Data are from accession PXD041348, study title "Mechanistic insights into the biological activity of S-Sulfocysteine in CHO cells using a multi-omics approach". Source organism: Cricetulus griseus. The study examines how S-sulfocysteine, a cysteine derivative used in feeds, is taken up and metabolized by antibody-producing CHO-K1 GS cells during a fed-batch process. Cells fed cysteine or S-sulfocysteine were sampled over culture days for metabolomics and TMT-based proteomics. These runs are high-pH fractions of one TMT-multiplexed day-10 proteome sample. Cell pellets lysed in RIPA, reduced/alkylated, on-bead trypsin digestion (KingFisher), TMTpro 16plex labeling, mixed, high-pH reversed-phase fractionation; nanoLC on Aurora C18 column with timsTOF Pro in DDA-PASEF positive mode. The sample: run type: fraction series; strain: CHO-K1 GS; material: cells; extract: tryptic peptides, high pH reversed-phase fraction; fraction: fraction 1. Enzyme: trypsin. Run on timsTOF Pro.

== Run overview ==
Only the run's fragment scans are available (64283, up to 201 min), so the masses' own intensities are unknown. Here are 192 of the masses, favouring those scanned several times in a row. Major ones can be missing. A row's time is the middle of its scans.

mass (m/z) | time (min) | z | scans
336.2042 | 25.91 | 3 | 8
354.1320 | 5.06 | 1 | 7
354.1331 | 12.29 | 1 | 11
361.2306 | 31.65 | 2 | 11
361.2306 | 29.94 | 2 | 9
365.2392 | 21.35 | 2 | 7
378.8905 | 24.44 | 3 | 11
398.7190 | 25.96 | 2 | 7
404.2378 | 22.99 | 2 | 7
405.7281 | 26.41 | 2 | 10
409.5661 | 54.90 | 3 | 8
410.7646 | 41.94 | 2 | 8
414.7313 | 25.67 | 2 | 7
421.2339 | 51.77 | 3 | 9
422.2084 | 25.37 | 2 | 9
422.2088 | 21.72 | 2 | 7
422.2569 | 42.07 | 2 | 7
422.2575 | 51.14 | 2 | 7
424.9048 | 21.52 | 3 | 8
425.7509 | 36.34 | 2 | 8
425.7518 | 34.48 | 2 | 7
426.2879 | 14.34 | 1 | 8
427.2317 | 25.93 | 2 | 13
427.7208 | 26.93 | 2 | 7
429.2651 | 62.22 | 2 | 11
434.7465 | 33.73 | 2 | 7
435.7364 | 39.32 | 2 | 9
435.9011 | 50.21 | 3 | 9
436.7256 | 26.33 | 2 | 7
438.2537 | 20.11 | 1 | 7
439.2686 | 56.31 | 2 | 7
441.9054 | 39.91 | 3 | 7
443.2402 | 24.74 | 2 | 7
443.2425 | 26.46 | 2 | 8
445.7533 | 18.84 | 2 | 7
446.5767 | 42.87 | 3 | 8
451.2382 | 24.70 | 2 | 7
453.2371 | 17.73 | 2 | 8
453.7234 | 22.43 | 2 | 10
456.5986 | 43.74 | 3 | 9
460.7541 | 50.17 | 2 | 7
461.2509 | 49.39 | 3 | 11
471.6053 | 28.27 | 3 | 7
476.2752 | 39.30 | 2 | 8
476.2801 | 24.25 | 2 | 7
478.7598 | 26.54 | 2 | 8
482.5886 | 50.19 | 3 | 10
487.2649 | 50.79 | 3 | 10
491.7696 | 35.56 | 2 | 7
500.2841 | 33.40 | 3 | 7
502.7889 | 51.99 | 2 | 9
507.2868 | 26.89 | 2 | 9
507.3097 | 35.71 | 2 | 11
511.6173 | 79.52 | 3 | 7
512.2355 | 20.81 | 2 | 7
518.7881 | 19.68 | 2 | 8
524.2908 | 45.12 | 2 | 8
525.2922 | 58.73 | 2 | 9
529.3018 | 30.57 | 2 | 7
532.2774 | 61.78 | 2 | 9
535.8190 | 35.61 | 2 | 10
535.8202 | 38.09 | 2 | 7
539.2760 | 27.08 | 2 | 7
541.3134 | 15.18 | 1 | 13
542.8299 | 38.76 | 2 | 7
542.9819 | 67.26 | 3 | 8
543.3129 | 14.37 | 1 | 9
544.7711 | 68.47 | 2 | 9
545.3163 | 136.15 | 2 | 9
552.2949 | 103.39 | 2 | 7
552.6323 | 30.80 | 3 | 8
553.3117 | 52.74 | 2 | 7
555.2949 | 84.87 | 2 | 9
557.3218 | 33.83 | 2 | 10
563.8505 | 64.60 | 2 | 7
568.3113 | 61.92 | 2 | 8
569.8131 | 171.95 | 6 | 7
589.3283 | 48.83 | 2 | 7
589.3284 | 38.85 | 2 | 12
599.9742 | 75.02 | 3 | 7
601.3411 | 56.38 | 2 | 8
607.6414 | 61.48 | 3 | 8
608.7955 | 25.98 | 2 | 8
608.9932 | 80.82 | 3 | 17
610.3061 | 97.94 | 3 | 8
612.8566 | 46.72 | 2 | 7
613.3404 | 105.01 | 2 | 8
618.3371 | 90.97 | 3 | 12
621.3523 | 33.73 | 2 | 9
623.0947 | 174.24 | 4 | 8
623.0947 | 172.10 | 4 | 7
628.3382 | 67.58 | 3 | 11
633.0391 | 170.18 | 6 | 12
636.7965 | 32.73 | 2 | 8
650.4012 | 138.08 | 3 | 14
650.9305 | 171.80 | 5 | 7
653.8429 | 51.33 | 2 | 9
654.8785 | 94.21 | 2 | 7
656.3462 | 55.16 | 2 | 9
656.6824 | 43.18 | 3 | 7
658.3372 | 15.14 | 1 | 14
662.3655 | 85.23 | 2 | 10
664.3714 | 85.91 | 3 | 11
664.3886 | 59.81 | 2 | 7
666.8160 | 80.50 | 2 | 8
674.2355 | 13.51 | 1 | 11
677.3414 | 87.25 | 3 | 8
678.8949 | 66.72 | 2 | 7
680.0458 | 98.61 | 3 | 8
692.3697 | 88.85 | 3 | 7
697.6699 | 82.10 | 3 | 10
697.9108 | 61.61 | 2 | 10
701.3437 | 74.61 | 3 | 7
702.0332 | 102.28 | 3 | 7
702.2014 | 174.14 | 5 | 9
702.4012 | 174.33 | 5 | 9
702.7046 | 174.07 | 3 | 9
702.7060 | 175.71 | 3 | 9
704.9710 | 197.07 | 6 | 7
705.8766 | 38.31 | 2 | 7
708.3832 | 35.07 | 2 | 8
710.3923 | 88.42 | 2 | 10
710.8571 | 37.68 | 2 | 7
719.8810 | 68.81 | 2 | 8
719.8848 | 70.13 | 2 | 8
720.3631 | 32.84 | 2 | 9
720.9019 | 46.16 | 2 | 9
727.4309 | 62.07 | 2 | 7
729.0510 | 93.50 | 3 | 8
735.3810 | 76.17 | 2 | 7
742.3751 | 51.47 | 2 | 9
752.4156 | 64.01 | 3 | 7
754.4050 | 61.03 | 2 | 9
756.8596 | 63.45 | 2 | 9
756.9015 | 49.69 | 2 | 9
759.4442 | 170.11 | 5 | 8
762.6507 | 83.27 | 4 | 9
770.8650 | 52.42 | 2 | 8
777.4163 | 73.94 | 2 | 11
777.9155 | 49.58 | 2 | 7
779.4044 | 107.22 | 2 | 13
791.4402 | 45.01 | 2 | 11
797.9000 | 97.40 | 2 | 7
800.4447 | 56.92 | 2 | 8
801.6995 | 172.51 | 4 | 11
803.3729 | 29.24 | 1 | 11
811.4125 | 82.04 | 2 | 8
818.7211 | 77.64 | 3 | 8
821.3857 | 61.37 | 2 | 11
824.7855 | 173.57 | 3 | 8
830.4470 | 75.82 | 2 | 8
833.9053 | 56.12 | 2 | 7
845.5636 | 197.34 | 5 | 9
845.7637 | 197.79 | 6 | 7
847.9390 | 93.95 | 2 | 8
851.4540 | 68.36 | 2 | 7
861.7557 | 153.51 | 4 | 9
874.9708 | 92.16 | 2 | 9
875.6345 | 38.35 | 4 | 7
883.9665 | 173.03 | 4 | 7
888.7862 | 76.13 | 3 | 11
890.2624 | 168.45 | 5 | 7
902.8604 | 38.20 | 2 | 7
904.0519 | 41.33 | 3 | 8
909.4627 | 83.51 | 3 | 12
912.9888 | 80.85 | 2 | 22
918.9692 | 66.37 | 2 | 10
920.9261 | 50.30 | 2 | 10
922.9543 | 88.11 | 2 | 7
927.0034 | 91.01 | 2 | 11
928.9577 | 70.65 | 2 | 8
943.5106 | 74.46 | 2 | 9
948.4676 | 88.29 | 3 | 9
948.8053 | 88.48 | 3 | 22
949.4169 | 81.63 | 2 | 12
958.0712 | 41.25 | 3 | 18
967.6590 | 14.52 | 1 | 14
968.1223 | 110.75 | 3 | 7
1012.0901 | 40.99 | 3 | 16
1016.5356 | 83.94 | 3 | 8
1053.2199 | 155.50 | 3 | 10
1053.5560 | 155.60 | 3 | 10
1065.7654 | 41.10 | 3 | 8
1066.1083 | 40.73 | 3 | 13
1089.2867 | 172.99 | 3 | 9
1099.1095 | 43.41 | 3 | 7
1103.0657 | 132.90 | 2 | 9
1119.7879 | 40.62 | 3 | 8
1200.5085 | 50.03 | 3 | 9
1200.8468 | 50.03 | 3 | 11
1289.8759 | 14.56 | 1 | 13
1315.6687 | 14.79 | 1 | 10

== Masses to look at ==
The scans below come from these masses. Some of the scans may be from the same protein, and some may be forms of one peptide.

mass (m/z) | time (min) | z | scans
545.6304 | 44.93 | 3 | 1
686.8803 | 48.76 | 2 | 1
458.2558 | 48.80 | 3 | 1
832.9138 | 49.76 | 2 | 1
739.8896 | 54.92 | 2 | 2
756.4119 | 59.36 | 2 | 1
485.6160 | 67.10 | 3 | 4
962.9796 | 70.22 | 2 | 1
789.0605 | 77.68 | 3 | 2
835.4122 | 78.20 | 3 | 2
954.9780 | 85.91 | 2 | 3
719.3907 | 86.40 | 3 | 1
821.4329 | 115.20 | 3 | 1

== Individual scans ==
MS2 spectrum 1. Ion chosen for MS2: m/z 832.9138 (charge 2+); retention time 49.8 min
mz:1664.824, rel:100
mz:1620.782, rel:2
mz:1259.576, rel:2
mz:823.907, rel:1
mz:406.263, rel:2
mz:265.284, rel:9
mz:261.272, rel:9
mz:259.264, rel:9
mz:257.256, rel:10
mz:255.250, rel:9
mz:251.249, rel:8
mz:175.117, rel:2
Potential peptides: {"(tmtpro)-TPVC(cam)SEEQGPTR": "60%"}
Protein: TBC1 domain family member 2B (Tbc1d2b, A0A8C2MI54), if the peptide is right
Fragment ions: 175.117 y1; 406.263 b1; 823.907 p-H2O²⁺; 1259.576 y11; 1664.824 p

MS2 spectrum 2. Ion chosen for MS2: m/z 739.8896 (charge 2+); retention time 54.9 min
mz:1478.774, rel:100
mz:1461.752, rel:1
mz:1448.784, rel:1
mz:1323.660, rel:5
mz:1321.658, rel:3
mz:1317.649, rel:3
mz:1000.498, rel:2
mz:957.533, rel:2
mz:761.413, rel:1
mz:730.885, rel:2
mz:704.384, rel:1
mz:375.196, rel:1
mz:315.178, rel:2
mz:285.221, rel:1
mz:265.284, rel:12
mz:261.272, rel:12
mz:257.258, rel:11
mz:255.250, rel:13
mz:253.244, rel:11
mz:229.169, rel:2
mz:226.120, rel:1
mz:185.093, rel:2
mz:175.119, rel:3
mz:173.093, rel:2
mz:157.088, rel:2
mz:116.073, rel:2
Potential peptides: {"(tmtpro)-SSPQGLTEAER": "90%"}
Protein: Nuclear factor NF-kappa-B p100 subunit (Nfkb2, A0A9J7JKN4)
Fragment ions: 175.119 y1; 375.196 y3; 704.384 b4; 730.885 p-H2O²⁺; 761.413 b5; 957.533 b7-H2O; 1000.498 y9; 1478.774 p

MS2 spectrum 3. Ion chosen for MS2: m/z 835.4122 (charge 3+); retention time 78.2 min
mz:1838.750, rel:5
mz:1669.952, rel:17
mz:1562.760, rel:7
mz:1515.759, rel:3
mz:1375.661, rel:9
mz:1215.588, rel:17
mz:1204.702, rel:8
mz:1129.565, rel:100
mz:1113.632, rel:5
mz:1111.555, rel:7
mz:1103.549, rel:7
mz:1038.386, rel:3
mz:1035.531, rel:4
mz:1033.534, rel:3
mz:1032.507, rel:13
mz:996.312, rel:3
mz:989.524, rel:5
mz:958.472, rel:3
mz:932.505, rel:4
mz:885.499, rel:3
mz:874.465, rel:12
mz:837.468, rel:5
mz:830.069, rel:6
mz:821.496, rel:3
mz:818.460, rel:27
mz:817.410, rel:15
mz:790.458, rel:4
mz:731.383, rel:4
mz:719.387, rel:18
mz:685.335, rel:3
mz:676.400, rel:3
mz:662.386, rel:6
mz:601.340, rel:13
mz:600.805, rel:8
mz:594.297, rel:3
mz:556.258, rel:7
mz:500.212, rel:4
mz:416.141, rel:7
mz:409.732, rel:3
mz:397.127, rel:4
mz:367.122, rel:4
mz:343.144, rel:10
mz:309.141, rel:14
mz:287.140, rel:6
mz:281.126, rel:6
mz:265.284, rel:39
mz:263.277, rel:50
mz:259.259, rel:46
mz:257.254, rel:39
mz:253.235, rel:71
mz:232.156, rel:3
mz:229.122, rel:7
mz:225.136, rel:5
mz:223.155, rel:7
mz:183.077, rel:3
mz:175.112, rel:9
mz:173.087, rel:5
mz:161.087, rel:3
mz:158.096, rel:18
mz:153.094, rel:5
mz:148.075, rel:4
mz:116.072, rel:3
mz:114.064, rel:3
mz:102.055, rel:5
Potential peptides: {"(tmtpro)-VEEGVGGGDEAAPGTGSEAGAVAGR": "90%"}
Protein: TBC1 domain family member 2B (Tbc1d2b, A0A8C2MI54)
Fragment ions: 102.055 imm. E; 600.805 y14²⁺; 601.340 y7; 719.387 b4; 790.458 a5; 817.410 y9; 818.460 b5; 932.505 b7; 958.472 y11-NH3; 989.524 b8; 1032.507 y12; 1111.555 y13-H2O; 1129.565 y13; 1215.588 b10-H2O; 1375.661 b12

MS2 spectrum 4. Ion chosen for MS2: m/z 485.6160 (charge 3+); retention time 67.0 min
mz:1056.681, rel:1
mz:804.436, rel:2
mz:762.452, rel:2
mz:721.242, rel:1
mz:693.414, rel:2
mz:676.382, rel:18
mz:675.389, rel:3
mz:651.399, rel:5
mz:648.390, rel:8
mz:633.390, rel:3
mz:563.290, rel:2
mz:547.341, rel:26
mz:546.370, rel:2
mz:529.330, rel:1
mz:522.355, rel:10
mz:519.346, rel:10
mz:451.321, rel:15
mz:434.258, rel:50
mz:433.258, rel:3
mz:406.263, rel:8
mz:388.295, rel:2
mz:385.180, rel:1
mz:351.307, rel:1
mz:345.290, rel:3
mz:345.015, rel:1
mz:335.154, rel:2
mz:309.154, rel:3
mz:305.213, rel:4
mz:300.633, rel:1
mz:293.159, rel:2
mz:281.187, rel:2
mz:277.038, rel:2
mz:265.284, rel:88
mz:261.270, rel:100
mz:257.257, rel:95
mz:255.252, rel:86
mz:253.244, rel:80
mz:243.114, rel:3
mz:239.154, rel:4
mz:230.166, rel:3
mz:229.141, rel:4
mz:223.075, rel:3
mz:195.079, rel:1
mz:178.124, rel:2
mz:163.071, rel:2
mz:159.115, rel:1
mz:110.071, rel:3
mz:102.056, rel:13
Potential peptides: {"(tmtpro)-ELEQEAK(tmtpro)": "98%"}
Protein: Nuclear factor NF-kappa-B p100 subunit (Nfkb2, A0A9J7JKN4)
Fragment ions: 102.056 imm. E; 305.213 cleaved tag; 406.263 a1; 434.258 b1; 451.321 y1; 519.346 a2; 522.355 y2; 529.330 b2-H2O; 547.341 b2; 633.390 y3-H2O; 648.390 a3; 651.399 y3; 676.382 b3; 804.436 b4

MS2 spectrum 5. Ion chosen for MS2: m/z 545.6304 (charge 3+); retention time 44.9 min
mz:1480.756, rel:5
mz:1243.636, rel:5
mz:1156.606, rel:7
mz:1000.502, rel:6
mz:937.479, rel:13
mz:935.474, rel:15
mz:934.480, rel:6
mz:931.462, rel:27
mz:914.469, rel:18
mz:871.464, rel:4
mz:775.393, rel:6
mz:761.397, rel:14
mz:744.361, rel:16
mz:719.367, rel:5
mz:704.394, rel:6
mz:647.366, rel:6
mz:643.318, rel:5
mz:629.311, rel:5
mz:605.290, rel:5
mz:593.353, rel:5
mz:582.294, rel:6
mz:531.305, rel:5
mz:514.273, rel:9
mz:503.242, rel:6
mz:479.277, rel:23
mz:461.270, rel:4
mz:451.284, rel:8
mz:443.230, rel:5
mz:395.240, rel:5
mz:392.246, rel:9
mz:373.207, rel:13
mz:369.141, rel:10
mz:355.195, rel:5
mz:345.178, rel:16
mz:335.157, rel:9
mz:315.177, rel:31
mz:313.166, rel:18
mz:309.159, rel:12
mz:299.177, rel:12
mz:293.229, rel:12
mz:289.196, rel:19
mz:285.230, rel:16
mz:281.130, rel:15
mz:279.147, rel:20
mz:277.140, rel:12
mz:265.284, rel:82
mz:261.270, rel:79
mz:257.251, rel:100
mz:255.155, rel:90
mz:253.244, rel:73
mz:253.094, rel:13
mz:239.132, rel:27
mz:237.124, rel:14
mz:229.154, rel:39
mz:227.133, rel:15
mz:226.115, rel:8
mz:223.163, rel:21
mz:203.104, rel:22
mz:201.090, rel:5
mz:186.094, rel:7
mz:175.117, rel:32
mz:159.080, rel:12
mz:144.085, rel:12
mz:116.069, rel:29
Compared with scan 2, the neutral mass is about 156.10 Da heavier. The peaks in common include scan 2's b4, b5 and y1. Shifted by that mass: scan 2's y3 to 531.305 (y4 here), y9 to 1156.606 (y10 here).
Potential peptides: {"(tmtpro)-SSPQGLTEAERR": "90%"}
Protein: Nuclear factor NF-kappa-B p100 subunit (Nfkb2, A0A9J7JKN4)
Fragment ions: 175.117 y1; 392.246 b1; 443.230 y3-NH3; 451.284 a2; 461.270 b2-H2O; 479.277 b2; 514.273 y4-NH3; 531.305 y4; 643.318 y5-NH3; 704.394 b4; 744.361 y6-NH3; 761.397 b5; 914.469 y8-NH3; 1156.606 y10; 1243.636 y11

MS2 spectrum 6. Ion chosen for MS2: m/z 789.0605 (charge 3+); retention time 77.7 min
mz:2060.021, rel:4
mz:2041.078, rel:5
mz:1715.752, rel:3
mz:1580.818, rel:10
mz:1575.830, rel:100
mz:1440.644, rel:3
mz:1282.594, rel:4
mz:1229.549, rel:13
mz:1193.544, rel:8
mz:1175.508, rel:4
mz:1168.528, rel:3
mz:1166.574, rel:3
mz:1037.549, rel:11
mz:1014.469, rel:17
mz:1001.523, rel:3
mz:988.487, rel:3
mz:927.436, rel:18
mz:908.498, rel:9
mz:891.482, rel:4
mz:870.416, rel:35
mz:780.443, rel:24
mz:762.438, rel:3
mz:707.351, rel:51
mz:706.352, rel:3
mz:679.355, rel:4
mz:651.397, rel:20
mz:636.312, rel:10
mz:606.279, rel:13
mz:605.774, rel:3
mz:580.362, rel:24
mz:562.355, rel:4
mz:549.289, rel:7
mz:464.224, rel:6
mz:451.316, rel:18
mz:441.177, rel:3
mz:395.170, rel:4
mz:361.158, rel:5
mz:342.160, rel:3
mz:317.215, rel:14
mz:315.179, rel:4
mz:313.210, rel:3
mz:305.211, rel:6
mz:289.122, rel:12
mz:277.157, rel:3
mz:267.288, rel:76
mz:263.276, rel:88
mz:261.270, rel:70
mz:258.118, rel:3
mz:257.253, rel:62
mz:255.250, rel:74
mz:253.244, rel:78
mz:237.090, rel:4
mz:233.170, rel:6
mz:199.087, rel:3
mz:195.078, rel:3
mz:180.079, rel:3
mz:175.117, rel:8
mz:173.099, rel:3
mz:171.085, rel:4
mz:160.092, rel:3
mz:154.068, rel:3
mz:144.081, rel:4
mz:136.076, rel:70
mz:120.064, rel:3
Potential peptides: {"(tmtpro)-EDSAYGSQSVEQEAEK(tmtpro)": "99%"}
Protein: Nuclear factor NF-kappa-B p100 subunit (Nfkb2, A0A9J7JKN4)
Fragment ions: 136.076 imm. Y; 305.211 cleaved tag; 451.316 y1; 549.289 b2; 562.355 y2-H2O; 580.362 y2; 636.312 b3; 651.397 y3; 679.355 a4; 707.351 b4; 762.438 y4-H2O; 780.443 y4; 870.416 b5; 891.482 y5-NH3; 908.498 y5; 927.436 b6; 1014.469 b7; 1037.549 y6; 1229.549 b9; 1440.644 b11-NH3

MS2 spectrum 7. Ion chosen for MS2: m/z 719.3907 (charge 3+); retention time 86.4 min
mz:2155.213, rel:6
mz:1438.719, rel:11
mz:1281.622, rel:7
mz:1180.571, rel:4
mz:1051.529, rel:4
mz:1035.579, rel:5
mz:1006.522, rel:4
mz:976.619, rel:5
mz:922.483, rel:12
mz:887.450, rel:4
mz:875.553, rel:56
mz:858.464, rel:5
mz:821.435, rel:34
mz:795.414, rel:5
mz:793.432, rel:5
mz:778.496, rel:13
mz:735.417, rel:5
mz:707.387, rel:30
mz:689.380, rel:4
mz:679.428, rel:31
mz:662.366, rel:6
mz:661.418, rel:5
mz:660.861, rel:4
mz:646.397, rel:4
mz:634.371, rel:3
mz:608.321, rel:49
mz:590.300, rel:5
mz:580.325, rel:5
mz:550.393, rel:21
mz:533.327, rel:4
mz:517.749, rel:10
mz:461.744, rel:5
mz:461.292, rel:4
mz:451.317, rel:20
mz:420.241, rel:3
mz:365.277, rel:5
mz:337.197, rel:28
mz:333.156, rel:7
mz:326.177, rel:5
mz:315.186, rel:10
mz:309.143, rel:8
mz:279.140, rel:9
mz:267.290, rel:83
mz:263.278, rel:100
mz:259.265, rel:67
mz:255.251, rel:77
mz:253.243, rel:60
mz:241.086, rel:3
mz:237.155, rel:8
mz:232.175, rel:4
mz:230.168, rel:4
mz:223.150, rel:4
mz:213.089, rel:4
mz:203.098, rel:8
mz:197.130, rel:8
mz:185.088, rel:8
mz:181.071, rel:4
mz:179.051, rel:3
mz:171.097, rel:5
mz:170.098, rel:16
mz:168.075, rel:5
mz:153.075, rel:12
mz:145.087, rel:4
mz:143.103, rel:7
Potential peptides: {"(tmtpro)-SSEVNTEETPVEVK(tmtpro)": "99%"}
Protein: Phospholipase DDHD2 isoform X4 (Ddhd2, A0A9J7JBA5)
Fragment ions: 451.317 y1; 550.393 y2; 580.325 a3; 590.300 b3-H2O; 608.321 b3; 661.418 y3-H2O; 679.428 y3; 689.380 b4-H2O; 707.387 b4; 778.496 y4; 821.435 b5; 875.553 y5; 922.483 b6; 976.619 y6; 1051.529 b7; 1180.571 b8; 1281.622 b9

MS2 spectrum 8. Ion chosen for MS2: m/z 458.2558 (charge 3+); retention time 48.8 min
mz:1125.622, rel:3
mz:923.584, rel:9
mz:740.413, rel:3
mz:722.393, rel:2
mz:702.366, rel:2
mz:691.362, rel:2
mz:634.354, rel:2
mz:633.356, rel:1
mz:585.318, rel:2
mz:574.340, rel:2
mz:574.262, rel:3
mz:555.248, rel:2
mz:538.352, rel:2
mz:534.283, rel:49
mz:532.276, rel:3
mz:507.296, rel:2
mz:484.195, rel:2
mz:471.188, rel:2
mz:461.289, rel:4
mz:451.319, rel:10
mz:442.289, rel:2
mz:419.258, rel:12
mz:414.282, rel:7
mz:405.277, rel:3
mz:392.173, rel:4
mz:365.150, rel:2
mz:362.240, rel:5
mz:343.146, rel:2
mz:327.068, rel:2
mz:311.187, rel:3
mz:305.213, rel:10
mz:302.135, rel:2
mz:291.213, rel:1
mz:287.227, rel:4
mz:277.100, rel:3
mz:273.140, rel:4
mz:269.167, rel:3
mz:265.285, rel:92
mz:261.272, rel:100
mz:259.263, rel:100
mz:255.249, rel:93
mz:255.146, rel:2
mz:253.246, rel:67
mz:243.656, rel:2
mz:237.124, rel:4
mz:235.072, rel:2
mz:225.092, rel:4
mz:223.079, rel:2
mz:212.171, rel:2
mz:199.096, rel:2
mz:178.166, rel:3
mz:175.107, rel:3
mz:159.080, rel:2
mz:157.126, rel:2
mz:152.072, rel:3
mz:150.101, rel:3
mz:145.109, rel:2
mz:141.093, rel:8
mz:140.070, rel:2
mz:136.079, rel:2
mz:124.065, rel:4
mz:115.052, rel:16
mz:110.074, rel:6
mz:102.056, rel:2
Potential peptides: {"(tmtpro)-GGDVSDSK(tmtpro)": "90%"}
Protein: Nuclear factor NF-kappa-B p100 subunit (Nfkb2, A0A9J7JKN4)
Fragment ions: 305.213 cleaved tag; 362.240 b1; 419.258 b2; 451.319 y1; 534.283 b3; 538.352 y2; 633.356 b4; 702.366 b5-H2O; 722.393 y4-H2O; 740.413 y4

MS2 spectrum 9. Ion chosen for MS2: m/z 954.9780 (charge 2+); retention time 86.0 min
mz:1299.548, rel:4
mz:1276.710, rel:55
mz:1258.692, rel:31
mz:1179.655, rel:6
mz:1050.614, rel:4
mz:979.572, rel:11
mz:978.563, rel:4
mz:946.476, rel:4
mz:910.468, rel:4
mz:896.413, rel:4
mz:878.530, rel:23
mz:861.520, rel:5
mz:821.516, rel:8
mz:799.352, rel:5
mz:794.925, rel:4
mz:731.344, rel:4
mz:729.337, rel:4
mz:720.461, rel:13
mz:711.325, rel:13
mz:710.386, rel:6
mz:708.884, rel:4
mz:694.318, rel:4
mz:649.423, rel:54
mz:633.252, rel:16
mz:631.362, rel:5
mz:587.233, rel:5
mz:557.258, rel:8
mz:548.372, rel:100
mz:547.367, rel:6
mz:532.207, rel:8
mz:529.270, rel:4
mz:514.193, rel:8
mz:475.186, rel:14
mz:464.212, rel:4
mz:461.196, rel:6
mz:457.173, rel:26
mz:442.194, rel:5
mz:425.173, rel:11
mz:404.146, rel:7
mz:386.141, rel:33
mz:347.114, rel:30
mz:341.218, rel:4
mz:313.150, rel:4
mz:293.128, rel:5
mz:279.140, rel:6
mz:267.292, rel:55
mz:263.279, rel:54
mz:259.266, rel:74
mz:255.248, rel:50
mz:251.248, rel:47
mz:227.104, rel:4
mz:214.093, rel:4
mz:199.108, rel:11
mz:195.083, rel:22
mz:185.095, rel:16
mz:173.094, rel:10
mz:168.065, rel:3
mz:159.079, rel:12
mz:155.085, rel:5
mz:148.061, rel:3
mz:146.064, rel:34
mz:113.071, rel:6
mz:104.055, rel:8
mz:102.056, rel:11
Potential peptides: {"(ac)-METAGTPEATGTATPK(tmtpro)": "99%"}
Protein: Partner of Y14 and mago isoform X4 (Pym1, A0A9J7F1G5)
Fragment ions: 102.056 imm. E; 104.055 imm. M; 146.064 a1; 173.094 int. TA; 199.108 int. TP; 227.104 int. PE; 386.141 b3-H2O; 404.146 b3; 457.173 b4-H2O; 475.186 b4; 514.193 b5-H2O; 532.207 b5; 548.372 y2; 557.258 int. PEATGT; 633.252 b6; 649.423 y3; 708.884 y12-H2O²⁺; 720.461 y4; 794.925 y14-H2O²⁺; 821.516 y5; 878.530 y6; 946.476 p-NH3²⁺; 979.572 y7; 1050.614 y8; 1179.655 y9; 1258.692 y10-H2O; 1276.710 y10

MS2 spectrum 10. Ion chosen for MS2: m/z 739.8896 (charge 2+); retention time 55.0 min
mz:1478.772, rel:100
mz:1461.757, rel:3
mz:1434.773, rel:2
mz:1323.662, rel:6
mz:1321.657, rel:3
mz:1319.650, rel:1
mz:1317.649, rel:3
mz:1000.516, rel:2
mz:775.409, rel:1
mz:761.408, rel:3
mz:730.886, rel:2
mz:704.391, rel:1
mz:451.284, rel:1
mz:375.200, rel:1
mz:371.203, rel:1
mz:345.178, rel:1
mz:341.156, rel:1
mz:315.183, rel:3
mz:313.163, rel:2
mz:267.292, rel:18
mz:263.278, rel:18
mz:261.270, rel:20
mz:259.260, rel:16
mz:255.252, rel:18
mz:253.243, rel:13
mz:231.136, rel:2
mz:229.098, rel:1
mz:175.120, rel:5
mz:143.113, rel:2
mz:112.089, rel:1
Same precursor as scan 2 and at about the same time. Recurring here: scan 2's b4, b5, y1, y3 and y9.
Potential peptides: {"(tmtpro)-SSPQGLTEAER": "90%"}
Protein: Nuclear factor NF-kappa-B p100 subunit (Nfkb2, A0A9J7JKN4)
Fragment ions: 112.089 imm. R-NH3; 175.120 y1; 375.200 y3; 451.284 a2; 704.391 b4; 730.886 p-H2O²⁺; 761.408 b5; 775.409 y7; 1000.516 y9

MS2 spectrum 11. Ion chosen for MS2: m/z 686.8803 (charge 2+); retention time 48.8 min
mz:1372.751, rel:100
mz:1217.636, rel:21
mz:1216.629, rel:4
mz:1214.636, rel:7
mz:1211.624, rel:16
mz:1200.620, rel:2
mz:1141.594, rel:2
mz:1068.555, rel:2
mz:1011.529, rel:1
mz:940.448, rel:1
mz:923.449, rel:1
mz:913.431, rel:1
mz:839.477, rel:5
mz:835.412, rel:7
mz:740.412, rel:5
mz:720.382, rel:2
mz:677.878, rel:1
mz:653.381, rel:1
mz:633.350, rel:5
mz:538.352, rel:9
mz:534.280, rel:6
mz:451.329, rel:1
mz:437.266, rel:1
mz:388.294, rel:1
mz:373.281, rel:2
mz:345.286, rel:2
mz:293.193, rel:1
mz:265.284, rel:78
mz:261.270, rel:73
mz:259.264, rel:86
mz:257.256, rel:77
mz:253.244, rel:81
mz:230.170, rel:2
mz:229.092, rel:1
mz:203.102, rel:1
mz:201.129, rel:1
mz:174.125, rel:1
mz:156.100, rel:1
The same neutral mass as scan 8, in a different charge state and at about the same time. Shared peaks include that scan's b3, b4, y2 and y4.
Potential peptides: {"(tmtpro)-GGDVSDSK(tmtpro)": "90%"}
Protein: Nuclear factor NF-kappa-B p100 subunit (Nfkb2, A0A9J7JKN4)
Fragment ions: 534.280 b3; 538.352 y2; 633.350 b4; 653.381 y3; 677.878 p-H2O²⁺; 720.382 b5; 740.412 y4; 835.412 b6; 839.477 y5; 1011.529 y7; 1372.751 p

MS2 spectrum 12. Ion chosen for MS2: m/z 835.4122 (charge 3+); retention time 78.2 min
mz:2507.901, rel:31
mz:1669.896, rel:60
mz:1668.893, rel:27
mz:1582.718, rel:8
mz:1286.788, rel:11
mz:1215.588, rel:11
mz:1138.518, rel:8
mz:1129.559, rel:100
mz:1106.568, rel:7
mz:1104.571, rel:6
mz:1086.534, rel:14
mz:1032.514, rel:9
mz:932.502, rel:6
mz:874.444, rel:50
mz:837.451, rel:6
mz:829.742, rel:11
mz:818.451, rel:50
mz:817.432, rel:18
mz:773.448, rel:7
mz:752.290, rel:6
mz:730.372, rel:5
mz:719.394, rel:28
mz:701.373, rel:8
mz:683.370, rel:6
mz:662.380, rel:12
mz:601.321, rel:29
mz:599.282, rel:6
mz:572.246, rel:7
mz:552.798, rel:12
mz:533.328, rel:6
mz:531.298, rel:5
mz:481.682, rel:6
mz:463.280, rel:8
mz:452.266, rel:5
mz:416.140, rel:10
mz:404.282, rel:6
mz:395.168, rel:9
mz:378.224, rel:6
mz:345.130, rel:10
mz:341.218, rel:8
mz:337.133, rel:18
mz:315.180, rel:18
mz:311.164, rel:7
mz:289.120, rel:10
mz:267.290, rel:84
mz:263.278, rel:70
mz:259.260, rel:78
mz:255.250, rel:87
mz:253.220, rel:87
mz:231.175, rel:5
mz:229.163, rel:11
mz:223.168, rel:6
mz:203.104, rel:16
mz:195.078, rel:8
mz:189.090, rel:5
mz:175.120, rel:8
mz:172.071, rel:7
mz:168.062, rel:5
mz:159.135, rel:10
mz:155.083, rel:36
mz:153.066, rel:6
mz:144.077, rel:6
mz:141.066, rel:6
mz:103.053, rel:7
The same precursor as scan 3 and at about the same time. Recurring here: scan 3's b4, b5, b7, y12 and y13.
Potential peptides: {"(tmtpro)-VEEGVGGGDEAAPGTGSEAGAVAGR": "99%"}
Protein: TBC1 domain family member 2B (Tbc1d2b, A0A8C2MI54)
Fragment ions: 172.071 int. GGG; 175.120 y1; 404.282 b1; 533.328 b2; 662.380 b3; 701.373 b4-H2O; 719.394 b4; 730.372 y8; 817.432 y9; 818.451 b5; 829.742 p-NH3³⁺; 874.444 y10; 932.502 b7; 1032.514 y12; 1086.534 b9-H2O; 1104.571 b9; 1129.559 y13; 1215.588 b10-H2O

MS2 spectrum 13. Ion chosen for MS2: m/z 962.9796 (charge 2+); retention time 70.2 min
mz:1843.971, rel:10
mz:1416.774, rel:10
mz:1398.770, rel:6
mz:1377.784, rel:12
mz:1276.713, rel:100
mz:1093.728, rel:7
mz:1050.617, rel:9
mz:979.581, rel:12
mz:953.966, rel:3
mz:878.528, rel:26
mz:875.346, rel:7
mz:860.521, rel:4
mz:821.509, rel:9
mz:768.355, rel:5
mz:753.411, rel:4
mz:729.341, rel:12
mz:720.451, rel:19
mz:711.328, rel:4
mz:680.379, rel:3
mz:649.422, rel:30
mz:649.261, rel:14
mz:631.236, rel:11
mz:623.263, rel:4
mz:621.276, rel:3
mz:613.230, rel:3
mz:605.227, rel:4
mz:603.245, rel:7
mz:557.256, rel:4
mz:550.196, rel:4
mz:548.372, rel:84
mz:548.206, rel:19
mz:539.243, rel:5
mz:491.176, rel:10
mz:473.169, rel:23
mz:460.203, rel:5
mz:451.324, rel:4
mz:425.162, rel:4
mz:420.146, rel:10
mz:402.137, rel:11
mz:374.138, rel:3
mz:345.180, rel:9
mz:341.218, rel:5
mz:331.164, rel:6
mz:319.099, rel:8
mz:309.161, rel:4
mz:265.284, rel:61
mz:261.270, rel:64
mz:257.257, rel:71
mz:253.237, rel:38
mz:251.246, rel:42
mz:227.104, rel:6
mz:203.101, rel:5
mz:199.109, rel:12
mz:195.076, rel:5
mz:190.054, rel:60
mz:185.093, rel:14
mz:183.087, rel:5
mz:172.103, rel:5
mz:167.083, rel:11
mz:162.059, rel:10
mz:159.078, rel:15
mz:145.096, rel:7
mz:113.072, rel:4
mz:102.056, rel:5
Compared with scan 9, the neutral mass is about 16.00 Da heavier. Shared peaks include scan 9's y2, y3, y4, y5, y6, y7, y8 and y10. Shifted by that mass: that scan's b3 to 420.146, b5 to 548.206, b6 to 649.261.
Potential peptides: {"(ac)-M(ox)ETAGTPEATGTATPK(tmtpro)": "99%"}
Protein: Partner of Y14 and mago isoform X4 (Pym1, A0A9J7F1G5)
Fragment ions: 102.056 imm. E; 159.078 int. GT; 162.059 a1; 190.054 b1; 199.109 int. TP; 227.104 int. PE; 319.099 b2; 331.164 int. TAGT; 402.137 b3-H2O; 420.146 b3; 451.324 y1; 473.169 b4-H2O; 491.176 b4; 548.206 b5; 548.372 y2; 557.256 int. PEATGT; 631.236 b6-H2O; 649.261 b6; 649.422 y3; 680.379 y11-H2O²⁺; 720.451 y4; 753.411 y13²⁺; 821.509 y5; 860.521 y6-H2O; 875.346 b8; 878.528 y6; 953.966 p-H2O²⁺; 979.581 y7; 1050.617 y8; 1276.713 y10; 1416.774 y12-H2O

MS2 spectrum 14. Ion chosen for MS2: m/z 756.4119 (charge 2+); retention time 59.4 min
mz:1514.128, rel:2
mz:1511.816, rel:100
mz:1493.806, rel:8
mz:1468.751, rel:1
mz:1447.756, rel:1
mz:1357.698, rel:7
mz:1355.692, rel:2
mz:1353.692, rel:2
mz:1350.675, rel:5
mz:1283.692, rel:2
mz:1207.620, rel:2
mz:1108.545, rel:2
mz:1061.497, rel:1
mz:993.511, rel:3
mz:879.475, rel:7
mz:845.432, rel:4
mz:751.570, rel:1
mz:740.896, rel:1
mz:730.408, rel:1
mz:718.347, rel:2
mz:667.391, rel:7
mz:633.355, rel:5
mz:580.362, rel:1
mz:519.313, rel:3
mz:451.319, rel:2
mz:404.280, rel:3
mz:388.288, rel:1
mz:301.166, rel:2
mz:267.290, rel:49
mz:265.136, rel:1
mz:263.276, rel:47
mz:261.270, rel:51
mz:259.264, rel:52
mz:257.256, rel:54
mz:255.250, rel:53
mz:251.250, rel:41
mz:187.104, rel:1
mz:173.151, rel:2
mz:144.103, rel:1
Potential peptides: {"(tmtpro)-VDNPDSEK(tmtpro)": "90%"}
Protein: Nuclear pore complex protein Nup54 (Nup54, A0A9J7F048)
Fragment ions: 404.280 b1; 451.319 y1; 519.313 b2; 580.362 y2; 633.355 b3; 667.391 y3; 730.408 b4; 845.432 b5; 879.475 y5; 993.511 y6; 1061.497 b7; 1108.545 y7; 1511.816 p

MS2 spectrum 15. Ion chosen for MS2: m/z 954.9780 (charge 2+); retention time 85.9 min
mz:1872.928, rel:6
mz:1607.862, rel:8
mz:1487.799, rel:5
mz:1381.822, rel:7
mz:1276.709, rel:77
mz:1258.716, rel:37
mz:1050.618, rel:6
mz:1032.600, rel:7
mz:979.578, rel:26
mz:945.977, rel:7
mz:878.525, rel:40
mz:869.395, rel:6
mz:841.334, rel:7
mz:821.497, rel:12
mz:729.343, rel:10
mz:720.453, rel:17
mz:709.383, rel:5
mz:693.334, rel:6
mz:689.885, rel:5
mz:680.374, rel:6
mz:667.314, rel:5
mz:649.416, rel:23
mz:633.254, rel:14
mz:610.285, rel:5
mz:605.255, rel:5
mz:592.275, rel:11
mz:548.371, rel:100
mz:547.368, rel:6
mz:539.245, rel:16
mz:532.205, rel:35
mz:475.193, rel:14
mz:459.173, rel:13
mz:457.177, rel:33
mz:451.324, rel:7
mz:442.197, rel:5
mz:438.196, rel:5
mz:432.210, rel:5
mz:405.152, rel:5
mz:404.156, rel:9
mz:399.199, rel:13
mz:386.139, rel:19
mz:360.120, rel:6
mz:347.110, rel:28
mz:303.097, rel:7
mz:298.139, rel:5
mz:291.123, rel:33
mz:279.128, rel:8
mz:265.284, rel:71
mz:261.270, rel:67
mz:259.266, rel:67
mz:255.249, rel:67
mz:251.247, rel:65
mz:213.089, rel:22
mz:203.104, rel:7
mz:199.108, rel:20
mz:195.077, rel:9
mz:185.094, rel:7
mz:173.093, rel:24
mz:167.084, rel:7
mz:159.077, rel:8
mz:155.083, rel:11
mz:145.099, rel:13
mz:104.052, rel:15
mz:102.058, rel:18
The same precursor as scan 9 and at about the same time. Recurring here: scan 9's y2, y3, y4, y5, y6, y7, y8 and y10.
Potential peptides: {"(ac)-METAGTPEATGTATPK(tmtpro)": "99%"}
Protein: Partner of Y14 and mago isoform X4 (Pym1, A0A9J7F1G5)
Fragment ions: 104.052 imm. M; 155.083 int. TA-H2O; 159.077 int. GT; 173.093 int. TA; 199.108 int. TP; 298.139 int. PEA; 303.097 b2; 386.139 b3-H2O; 404.156 b3; 451.324 y1; 457.177 b4-H2O; 475.193 b4; 532.205 b5; 548.371 y2; 605.255 a6; 633.254 b6; 649.416 y3; 680.374 y11-H2O²⁺; 709.383 y12-NH3²⁺; 720.453 y4; 821.497 y5; 841.334 b8-H2O; 878.525 y6; 945.977 p-H2O²⁺; 979.578 y7; 1032.600 y8-H2O; 1050.618 y8; 1258.716 y10-H2O; 1276.709 y10; 1487.799 y13-H2O

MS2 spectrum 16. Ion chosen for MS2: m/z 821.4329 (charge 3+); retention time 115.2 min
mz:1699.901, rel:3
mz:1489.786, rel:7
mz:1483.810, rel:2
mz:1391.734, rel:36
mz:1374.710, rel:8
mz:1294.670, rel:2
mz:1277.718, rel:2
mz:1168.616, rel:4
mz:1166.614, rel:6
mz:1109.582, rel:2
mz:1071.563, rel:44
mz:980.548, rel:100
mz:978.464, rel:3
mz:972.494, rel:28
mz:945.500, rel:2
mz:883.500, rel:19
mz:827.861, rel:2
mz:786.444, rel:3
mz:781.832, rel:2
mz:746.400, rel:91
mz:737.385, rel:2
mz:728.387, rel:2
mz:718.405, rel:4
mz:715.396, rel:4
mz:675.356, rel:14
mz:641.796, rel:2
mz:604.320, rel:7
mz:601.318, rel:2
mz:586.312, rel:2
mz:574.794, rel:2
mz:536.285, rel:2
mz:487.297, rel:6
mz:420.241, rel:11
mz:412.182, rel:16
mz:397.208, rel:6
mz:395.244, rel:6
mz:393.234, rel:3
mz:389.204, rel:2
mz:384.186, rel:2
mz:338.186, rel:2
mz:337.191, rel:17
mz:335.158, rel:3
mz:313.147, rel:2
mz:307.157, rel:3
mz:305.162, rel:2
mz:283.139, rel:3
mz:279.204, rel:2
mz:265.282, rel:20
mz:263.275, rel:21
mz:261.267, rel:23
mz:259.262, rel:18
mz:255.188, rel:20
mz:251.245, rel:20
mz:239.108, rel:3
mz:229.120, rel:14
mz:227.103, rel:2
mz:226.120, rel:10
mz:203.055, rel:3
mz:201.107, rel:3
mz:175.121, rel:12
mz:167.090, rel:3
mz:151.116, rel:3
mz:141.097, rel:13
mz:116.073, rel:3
Potential peptides: {"(tmtpro)-DPSAAPEVPQGEPPALDALQR": "99%"}
Protein: Nuclear factor NF-kappa-B p100 subunit (Nfkb2, A0A9J7JKN4)
Fragment ions: 175.121 y1; 226.120 int. PQ; 227.103 int. PE; 229.120 int. EV; 283.139 int. PQG; 397.208 int. APEV; 412.182 int. PQGE; 420.241 b1; 487.297 y4; 586.312 b3-H2O; 604.320 b3; 675.356 b4; 718.405 a5; 728.387 b5-H2O; 737.385 y14-NH3²⁺; 746.400 b5; 786.444 y7; 883.500 y8; 972.494 b7; 980.548 y9; 1071.563 b8; 1109.582 y10; 1166.614 y11; 1168.616 b9; 1294.670 y12; 1374.710 y13-NH3; 1391.734 y13

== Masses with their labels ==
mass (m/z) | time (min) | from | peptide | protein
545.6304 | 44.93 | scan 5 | (tmtpro)-SSPQGLTEAERR | Nfkb2
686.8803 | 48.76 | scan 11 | (tmtpro)-GGDVSDSK(tmtpro) | Nfkb2
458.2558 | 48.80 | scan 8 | (tmtpro)-GGDVSDSK(tmtpro) | Nfkb2
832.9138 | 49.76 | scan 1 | (tmtpro)-TPVC(cam)SEEQGPTR (uncertain) | Tbc1d2b, if the peptide is right
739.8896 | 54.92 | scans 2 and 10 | (tmtpro)-SSPQGLTEAER | Nfkb2
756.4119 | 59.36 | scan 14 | (tmtpro)-VDNPDSEK(tmtpro) | Nup54
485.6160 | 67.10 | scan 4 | (tmtpro)-ELEQEAK(tmtpro) | Nfkb2
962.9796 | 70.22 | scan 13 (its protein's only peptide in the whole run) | (ac)-M(ox)ETAGTPEATGTATPK(tmtpro) | Pym1 (rests on one peptide)
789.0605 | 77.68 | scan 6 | (tmtpro)-EDSAYGSQSVEQEAEK(tmtpro) | Nfkb2
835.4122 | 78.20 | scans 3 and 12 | (tmtpro)-VEEGVGGGDEAAPGTGSEAGAVAGR | Tbc1d2b
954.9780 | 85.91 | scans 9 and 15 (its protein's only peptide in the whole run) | (ac)-METAGTPEATGTATPK(tmtpro) | Pym1 (rests on one peptide)
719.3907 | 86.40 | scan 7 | (tmtpro)-SSEVNTEETPVEVK(tmtpro) | Ddhd2
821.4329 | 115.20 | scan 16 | (tmtpro)-DPSAAPEVPQGEPPALDALQR | Nfkb2

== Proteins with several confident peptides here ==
- Scans 2, 4, 5, 6, 8, 10, 11 and 16: 6 peptides of Nuclear factor NF-kappa-B p100 subunit (Nfkb2, A0A9J7JKN4). These scans cover residues 161-179, 314-321, 424-444 and 866-881 of its 902 residues.